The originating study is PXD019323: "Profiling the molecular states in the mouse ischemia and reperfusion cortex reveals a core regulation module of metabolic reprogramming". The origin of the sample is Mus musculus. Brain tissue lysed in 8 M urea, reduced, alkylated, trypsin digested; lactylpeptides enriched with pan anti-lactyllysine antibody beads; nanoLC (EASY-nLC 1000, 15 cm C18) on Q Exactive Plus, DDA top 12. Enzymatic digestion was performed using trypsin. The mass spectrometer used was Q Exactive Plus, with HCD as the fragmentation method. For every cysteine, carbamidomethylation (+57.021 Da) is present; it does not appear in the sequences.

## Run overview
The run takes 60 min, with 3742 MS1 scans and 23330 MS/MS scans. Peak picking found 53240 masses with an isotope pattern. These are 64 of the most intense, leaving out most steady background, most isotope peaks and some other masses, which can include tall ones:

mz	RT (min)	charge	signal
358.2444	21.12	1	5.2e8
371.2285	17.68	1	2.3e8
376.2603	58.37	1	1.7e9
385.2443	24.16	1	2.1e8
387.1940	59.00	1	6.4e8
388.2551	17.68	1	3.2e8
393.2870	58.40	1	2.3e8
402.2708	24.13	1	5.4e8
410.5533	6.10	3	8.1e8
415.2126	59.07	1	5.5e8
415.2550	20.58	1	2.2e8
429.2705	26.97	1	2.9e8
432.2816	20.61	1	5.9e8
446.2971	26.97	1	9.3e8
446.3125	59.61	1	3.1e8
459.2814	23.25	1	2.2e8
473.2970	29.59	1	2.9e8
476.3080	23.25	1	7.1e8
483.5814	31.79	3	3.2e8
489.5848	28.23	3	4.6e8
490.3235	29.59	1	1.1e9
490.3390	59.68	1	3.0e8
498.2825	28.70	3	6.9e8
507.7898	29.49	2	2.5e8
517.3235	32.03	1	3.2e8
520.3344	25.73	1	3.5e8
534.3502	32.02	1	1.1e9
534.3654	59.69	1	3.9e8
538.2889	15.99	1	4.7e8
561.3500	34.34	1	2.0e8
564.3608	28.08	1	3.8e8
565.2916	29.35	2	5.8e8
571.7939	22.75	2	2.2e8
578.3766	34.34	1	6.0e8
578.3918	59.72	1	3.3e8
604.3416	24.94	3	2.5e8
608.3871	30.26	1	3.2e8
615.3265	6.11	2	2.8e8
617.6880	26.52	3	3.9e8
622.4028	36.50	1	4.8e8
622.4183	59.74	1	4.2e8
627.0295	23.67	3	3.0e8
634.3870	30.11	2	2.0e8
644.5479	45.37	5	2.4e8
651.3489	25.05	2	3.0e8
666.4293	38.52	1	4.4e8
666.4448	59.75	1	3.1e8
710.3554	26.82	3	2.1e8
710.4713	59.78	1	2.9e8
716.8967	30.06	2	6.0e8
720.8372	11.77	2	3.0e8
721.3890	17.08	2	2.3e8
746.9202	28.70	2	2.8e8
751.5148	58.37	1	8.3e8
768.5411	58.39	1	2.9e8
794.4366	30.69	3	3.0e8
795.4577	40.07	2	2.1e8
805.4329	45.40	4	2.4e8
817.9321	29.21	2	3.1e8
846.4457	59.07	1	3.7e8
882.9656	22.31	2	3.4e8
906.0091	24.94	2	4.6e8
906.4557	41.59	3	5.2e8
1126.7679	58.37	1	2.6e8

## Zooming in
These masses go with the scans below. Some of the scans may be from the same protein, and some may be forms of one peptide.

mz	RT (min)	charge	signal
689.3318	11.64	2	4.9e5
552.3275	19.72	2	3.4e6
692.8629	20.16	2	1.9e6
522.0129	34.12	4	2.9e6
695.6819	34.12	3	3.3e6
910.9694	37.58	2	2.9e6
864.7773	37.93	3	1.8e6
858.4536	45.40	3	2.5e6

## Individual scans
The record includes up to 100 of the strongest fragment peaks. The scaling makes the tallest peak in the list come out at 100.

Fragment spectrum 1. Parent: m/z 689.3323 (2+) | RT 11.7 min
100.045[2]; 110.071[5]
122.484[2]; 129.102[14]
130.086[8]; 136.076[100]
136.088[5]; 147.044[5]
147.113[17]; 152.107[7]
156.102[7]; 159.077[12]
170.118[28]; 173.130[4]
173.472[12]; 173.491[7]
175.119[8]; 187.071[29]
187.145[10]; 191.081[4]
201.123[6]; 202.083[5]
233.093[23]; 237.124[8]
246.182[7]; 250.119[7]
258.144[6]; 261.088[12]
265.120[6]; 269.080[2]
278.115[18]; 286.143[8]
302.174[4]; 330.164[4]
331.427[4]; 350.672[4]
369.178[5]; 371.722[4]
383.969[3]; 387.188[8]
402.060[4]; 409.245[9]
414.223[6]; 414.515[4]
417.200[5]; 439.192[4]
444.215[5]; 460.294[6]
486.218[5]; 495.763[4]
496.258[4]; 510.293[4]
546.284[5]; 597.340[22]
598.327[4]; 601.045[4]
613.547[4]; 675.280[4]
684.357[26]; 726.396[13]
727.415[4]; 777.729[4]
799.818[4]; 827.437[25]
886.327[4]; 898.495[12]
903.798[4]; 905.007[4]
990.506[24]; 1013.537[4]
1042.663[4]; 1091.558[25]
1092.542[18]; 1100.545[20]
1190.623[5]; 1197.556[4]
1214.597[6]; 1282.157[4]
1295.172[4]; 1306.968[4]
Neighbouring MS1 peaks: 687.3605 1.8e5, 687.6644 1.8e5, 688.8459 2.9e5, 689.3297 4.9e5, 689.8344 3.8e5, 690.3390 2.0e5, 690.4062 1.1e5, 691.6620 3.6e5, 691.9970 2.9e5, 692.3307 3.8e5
Assigned peaks:
ion	m/z
y1-H2O	129.102
y1-NH3	130.086
imm(Y)	136.076
y1	147.113
y2	246.182
a2	250.119
b2-NH3	261.088
b2	278.115
y3	409.245
int. SDK(+86.04)	417.200
y4	510.293
y6	684.357
y7	898.495
y9	1100.545
y10-NH3	1197.556
y10	1214.597
Possible peptides:
#1 YNSDK(+86.04)SSTYVK (confidence 0.90)
From: Cathepsin D (Ctsd, P18242)

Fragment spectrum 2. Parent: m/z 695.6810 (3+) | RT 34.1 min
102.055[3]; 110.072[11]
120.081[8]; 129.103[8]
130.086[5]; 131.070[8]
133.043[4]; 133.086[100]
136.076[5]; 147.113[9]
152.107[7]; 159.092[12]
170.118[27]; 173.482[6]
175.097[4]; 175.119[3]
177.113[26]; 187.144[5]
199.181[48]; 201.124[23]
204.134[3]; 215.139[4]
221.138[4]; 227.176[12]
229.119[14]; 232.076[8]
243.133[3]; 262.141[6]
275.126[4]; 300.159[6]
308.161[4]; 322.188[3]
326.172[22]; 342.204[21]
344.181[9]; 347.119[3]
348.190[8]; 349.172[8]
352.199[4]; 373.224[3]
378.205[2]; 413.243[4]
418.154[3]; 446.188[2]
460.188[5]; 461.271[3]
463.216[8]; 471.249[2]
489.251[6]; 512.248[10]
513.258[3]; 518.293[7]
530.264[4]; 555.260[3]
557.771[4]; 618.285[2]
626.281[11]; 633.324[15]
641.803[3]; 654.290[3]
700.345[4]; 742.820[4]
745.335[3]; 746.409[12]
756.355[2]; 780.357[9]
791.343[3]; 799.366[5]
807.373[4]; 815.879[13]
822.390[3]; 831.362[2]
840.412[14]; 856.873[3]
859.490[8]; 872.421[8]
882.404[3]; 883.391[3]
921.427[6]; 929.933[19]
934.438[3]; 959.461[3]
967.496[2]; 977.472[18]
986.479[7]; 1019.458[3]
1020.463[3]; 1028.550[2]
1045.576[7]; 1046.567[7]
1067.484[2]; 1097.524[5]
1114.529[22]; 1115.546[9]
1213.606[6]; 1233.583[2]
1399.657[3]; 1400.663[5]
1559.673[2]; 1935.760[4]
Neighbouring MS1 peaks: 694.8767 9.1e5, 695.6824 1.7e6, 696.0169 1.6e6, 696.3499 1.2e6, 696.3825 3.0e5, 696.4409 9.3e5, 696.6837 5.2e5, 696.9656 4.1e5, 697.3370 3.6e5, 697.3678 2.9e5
Assigned peaks:
ion	m/z
imm(H)	110.072
y1-H2O	129.103
y1-NH3	130.086
imm(C(cam))	133.043
imm(Y)	136.076
y1	147.113
imm(W)	159.092
a2	199.181
b2	227.176
y2	262.141
int. DIA	300.159
b3	342.204
y3	349.172
int. LDIA	413.243
int. ACW	418.154
y4-NH3	446.188
int. DIAC	460.188
y4	463.216
y8++	557.771
y5	626.281
y10++	700.345
y11++	780.357
y12-NH3++	807.373
y12++	815.879
y6	840.412
y14-NH3++	921.427
y14++	929.933
y7-H2O	959.461
y7	977.472
y15++	986.479
y8	1114.529
y9	1213.606
Possible peptides:
#1 ILDIACWVHHK(+86.04)YNSDK (confidence 0.90)
From: Cathepsin D (Ctsd, P18242)

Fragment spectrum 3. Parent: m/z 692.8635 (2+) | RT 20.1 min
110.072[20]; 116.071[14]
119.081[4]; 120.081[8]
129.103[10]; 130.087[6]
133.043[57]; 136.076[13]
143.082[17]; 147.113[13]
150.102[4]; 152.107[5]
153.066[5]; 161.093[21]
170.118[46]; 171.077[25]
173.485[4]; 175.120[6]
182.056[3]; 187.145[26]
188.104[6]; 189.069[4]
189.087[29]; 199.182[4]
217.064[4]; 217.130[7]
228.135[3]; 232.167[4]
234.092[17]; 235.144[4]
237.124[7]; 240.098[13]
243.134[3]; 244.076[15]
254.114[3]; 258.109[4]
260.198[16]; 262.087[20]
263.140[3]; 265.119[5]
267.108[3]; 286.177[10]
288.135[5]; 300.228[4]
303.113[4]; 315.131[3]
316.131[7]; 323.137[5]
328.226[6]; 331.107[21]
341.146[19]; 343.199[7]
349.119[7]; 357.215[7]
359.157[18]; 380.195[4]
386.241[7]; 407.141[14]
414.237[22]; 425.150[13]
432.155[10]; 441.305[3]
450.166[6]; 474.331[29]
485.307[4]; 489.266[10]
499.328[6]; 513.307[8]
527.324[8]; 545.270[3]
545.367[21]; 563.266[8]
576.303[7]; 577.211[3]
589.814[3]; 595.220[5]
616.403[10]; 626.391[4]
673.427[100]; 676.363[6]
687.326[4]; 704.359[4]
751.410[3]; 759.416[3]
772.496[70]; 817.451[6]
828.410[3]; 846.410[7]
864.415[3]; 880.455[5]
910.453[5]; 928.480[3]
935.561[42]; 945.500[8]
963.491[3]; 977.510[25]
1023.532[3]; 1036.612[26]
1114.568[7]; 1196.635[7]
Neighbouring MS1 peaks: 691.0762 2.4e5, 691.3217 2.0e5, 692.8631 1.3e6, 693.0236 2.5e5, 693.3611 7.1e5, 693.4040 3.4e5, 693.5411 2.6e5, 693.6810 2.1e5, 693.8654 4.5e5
Assigned peaks:
ion	m/z
y1-H2O	129.103
y1-NH3	130.087
imm(C(cam))	133.043
imm(Y)	136.076
int. AA	143.082
y1	147.113
a2	161.093
b2-H2O	171.077
b2	189.087
int. VGA	228.135
int. TC-CO	234.092
int. YV-CO	235.144
int. TY-CO	237.124
int. TC-H2O	244.076
y2	260.198
int. TC	262.087
int. YV	263.140
int. TY	265.119
int. AK(+86.04)	286.177
int. K(+86.04)L-CO	300.228
int. K(+86.04)L	328.226
b3-H2O	331.107
b3	349.119
int. AAK(+86.04)	357.215
int. CTY-H2O	407.141
int. GAAK(+86.04)	414.237
int. CTY	425.150
b4-H2O	432.155
b4	450.166
y3	474.331
y4	545.367
b10++	563.266
y10-H2O++	589.814
b5-H2O	595.220
y5	616.403
y6	673.427
y7	772.496
y8	935.561
y9	1036.612
y10	1196.635
Possible peptides:
#1 STCTYVGAAK(+86.04)LK (confidence 0.90)
From: GMP reductase 1 (Gmpr, Q9DCZ1) (or a close relative)

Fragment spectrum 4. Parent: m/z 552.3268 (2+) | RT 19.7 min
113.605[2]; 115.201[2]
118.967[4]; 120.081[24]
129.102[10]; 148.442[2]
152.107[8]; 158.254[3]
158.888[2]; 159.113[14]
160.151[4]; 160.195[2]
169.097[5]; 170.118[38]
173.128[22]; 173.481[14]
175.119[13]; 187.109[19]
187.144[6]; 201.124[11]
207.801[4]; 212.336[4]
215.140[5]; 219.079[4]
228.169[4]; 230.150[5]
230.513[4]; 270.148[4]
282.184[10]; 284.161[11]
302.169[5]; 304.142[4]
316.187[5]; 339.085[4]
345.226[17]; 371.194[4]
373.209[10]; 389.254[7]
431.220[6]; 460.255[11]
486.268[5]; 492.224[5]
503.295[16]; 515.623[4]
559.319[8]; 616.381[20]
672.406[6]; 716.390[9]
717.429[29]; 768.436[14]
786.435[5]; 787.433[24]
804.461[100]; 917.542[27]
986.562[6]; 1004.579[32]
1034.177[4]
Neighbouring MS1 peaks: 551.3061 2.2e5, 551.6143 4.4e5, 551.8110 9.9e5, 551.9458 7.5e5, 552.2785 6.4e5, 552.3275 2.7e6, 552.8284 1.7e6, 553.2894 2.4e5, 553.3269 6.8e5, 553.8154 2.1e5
Assigned peaks:
ion	m/z
a2	159.113
b2-H2O	169.097
int. SI-CO	173.128
y1	175.119
b2	187.109
int. TL-CO	187.144
int. SI	201.124
int. TL	215.140
b3-H2O	282.184
y2	389.254
y3-NH3	486.268
y3	503.295
y4	616.381
y5	717.429
y6-NH3	787.433
y6	804.461
y7	917.542
y8-H2O	986.562
y8	1004.579
Possible peptides:
#1 VSISTLNK(+86.04)R (confidence 0.90)
From: Neuronal growth regulator 1 (Negr1, Q80Z24)

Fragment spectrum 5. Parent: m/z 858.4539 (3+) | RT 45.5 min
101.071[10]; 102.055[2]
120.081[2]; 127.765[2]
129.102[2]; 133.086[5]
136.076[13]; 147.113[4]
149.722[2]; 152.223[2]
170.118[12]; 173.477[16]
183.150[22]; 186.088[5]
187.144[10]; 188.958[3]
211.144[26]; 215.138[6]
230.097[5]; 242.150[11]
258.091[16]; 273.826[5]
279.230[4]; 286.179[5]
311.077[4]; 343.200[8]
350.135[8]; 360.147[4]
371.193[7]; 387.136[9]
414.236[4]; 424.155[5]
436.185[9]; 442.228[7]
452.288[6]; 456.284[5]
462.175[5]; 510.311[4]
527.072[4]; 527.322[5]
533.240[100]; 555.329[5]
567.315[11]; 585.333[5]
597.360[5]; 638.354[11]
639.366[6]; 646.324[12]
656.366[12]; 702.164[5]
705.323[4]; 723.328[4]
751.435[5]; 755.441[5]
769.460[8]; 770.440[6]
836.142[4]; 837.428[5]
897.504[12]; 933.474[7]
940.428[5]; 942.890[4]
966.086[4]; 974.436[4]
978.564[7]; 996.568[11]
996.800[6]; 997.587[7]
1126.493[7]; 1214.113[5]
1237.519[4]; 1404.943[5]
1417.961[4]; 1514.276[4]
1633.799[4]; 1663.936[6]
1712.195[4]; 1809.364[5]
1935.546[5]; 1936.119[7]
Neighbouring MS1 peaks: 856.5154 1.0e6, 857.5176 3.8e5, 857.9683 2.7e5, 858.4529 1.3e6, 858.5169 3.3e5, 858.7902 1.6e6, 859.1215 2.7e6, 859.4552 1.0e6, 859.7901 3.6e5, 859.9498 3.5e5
Assigned peaks:
ion	m/z
imm(Q)	101.071
a1	102.055
y1-H2O	129.102
imm(Y)	136.076
y1	147.113
int. PL-CO	183.150
int. QG	186.088
int. PL	211.144
a2	215.138
int. PC-CO	230.097
int. LQ	242.150
int. PC	258.091
int. K(+86.04)A	286.179
a3	343.200
int. GEY	350.135
b3	371.193
int. PCE	387.136
int. QK(+86.04)A	414.236
int. EYM	424.155
y3	436.185
int. PLIQ	452.288
int. LQK(+86.04)	456.284
int. LQK(+86.04)A	527.322
y4	533.240
b4-H2O	567.315
b4	585.333
b5-H2O	638.354
y5	646.324
b5	656.366
b6-H2O	751.435
b6	769.460
b8	897.504
y7	940.428
b9-H2O	978.564
b9	996.568
y9	1126.493
b21++	1214.113
y10-NH3	1237.519
Possible peptides:
#1 ELQK(+86.04)AIGAVPLIQGEYMIPCEK (confidence 0.90)
From: Cathepsin D (Ctsd, P18242)

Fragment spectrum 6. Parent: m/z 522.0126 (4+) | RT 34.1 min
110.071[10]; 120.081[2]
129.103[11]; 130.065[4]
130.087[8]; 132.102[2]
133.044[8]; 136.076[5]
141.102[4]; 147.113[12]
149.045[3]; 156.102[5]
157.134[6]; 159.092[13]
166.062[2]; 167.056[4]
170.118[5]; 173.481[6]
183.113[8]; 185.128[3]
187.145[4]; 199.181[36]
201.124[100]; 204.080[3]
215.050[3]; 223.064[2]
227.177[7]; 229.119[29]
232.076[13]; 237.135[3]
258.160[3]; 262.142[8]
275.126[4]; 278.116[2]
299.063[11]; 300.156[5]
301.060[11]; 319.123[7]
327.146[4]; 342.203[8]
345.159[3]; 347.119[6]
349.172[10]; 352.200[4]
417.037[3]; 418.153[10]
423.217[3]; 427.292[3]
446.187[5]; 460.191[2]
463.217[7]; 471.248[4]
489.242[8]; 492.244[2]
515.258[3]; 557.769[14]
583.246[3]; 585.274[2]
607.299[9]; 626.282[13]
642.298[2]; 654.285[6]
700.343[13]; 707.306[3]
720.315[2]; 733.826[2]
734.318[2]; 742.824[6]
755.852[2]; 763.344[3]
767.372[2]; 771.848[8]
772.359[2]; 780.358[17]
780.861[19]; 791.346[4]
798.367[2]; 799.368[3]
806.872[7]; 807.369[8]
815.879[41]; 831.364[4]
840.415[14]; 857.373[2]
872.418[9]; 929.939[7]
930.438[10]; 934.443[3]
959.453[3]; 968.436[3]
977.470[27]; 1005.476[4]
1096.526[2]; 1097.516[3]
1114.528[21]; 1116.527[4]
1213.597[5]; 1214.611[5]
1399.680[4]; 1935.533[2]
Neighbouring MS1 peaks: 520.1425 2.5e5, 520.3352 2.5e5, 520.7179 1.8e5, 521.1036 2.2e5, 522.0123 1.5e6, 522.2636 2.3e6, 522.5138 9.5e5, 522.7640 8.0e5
Same neutral mass as scan 2, in a different charge state and at about the same time. Shared peaks include scan 2's y7, y8, y8++, y9, y10++, y11++, y12++ and y14++.
Assigned peaks:
ion	m/z
imm(H)	110.071
y1-H2O	129.103
y1-NH3	130.087
imm(C(cam))	133.044
imm(Y)	136.076
y1	147.113
int. IA-CO	157.134
imm(W)	159.092
int. IA	185.128
a2	199.181
int. LD-CO	201.124
int. AC-CO	204.080
b2	227.177
int. LD	229.119
int. AC	232.076
int. VH	237.135
y2	262.142
int. HH	275.126
int. YN	278.116
int. DIA	300.156
int. CW-CO	319.123
b3	342.203
int. IAC	345.159
int. CW	347.119
y3	349.172
int. HK(+86.04)	352.200
int. ACW	418.153
int. WVH	423.217
y4-NH3	446.187
int. DIAC	460.191
y4	463.217
y7++	489.242
int. K(+86.04)YN	492.244
y8++	557.769
int. CWVH	583.246
y9++	607.299
y5	626.282
y10++	700.343
y11-NH3++	771.848
y11++	780.358
y11++ isotope	780.861
y12-H2O++	806.872
y12-NH3++	807.369
y12++	815.879
y6	840.415
y14++	929.939
y14++ isotope	930.438
y7-H2O	959.453
y7	977.470
y8-H2O	1096.526
y8-NH3	1097.516
y8	1114.528
y9	1213.597
y9 isotope	1214.611
y10	1399.680
Possible peptides:
#1 ILDIACWVHHK(+86.04)YNSDK (confidence 0.90)
From: Cathepsin D (Ctsd, P18242)

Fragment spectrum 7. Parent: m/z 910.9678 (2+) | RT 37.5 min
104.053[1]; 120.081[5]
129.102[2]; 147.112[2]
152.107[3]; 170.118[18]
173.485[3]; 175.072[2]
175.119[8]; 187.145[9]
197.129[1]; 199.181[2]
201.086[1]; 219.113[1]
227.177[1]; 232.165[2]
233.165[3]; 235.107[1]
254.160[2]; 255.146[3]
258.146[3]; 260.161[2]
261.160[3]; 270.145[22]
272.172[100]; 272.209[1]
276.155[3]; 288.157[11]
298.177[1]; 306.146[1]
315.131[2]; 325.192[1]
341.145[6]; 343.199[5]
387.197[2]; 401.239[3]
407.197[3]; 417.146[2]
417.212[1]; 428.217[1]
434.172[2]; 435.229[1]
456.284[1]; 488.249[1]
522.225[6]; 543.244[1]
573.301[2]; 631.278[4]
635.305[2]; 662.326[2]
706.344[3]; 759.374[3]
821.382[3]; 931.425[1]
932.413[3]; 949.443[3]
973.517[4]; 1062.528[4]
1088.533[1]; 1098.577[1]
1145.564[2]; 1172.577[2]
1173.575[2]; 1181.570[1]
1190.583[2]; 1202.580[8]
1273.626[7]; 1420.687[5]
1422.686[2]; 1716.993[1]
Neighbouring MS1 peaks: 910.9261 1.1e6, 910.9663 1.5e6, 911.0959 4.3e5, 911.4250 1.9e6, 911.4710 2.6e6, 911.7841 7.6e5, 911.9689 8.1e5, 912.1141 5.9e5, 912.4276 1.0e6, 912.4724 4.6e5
Assigned peaks:
ion	m/z
imm(F)	120.081
b2	175.072
y1	175.119
int. II-CO	199.181
int. FA	219.113
int. II	227.177
int. IF-CO	233.165
y2-H2O	254.160
y2-NH3	255.146
a3	260.161
int. IF	261.160
b3-H2O	270.145
y2	272.172
b3	288.157
y3	387.197
b4	401.239
int. K(+86.04)WS	488.249
y5	573.301
y6	759.374
y7	973.517
y8	1088.533
y9	1145.564
y10	1202.580
y11	1273.626
y12	1420.687
Possible peptides:
#1 SSIIFAGGDK(+86.04)WSVDPR (confidence 0.90)
From: Neuronal growth regulator 1 (Negr1, Q80Z24)

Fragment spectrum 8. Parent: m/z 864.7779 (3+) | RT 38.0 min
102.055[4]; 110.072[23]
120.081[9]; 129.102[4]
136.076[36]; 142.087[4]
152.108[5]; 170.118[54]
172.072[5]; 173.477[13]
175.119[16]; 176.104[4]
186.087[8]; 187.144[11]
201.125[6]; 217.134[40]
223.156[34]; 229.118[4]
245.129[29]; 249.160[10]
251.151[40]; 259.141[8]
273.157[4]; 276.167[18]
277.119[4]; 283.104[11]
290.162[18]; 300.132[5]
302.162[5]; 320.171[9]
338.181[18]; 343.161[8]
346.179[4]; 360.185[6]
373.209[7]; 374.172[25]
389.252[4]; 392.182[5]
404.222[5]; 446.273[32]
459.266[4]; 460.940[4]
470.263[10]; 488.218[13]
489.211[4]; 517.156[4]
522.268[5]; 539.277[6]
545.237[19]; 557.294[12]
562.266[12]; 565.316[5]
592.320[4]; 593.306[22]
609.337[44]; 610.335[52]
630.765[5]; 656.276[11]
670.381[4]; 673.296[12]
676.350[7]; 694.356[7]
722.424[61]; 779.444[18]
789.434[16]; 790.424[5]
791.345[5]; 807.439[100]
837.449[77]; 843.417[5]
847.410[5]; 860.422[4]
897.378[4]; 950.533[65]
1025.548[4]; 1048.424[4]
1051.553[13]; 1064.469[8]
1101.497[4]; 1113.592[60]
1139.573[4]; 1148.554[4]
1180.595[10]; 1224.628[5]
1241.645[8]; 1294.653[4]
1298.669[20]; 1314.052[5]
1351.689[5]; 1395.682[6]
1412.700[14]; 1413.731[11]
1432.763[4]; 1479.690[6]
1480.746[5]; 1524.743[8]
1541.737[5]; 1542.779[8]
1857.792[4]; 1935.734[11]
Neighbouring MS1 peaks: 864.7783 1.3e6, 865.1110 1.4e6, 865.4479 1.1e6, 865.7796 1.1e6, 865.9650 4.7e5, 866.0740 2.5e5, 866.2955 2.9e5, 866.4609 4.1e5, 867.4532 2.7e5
Assigned peaks:
ion	m/z
imm(E)	102.055
imm(H)	110.072
imm(F)	120.081
imm(Y)	136.076
int. NG	172.072
y1	175.119
int. GQ	186.087
int. IS	201.125
int. PF-CO	217.134
a2	223.156
int. LD	229.118
int. PF	245.129
b2	251.151
y2-NH3	259.141
y2	276.167
int. FE	277.119
int. NGQ	300.132
b3-H2O	320.171
b3	338.181
int. SPSA	343.161
int. SAK(+86.04)	373.209
int. PFE	374.172
y3	389.252
int. YLD	392.182
b7++	404.222
y4	446.273
int. PSAK(+86.04)	470.263
int. PFEN	488.218
b5	522.268
int. PFENG	545.237
y9++	557.294
b6	593.306
y5	609.337
int. PFENGQ	673.296
y6	722.424
a7	779.444
b7-H2O	789.434
b7	807.439
y7	837.449
y8	950.533
b9	1051.553
y9	1113.592
b10	1180.595
y10-NH3	1224.628
y10	1241.645
b11	1294.653
y11	1298.669
y12-NH3	1395.682
y12	1412.700
y13-NH3	1524.743
y13	1541.737
Possible peptides:
#1 HISPSAK(+86.04)PFENGQYLDIYGITR (confidence 0.90)
From: Neuronal growth regulator 1 (Negr1, Q80Z24)

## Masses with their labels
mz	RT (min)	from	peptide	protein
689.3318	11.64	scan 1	YNSDK(+86.04)SSTYVK	Ctsd
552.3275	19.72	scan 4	VSISTLNK(+86.04)R	Negr1
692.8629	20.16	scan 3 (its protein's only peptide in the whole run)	STCTYVGAAK(+86.04)LK	Gmpr (or a close relative) (rests on one peptide)
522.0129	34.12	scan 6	ILDIACWVHHK(+86.04)YNSDK	Ctsd
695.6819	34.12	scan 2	ILDIACWVHHK(+86.04)YNSDK	Ctsd
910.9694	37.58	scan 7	SSIIFAGGDK(+86.04)WSVDPR	Negr1
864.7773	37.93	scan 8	HISPSAK(+86.04)PFENGQYLDIYGITR	Negr1
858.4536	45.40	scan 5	ELQK(+86.04)AIGAVPLIQGEYMIPCEK	Ctsd

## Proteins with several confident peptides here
- Scans 1, 2, 5 and 6: 3 peptides of Cathepsin D (Ctsd, P18242). These scans cover residues 112-133 and 308-329 of its 410 residues.
- Scans 4, 7 and 8: 3 peptides of Neuronal growth regulator 1 (Negr1, Q80Z24). These scans cover residues 69-93 and 168-189 of its 348 residues.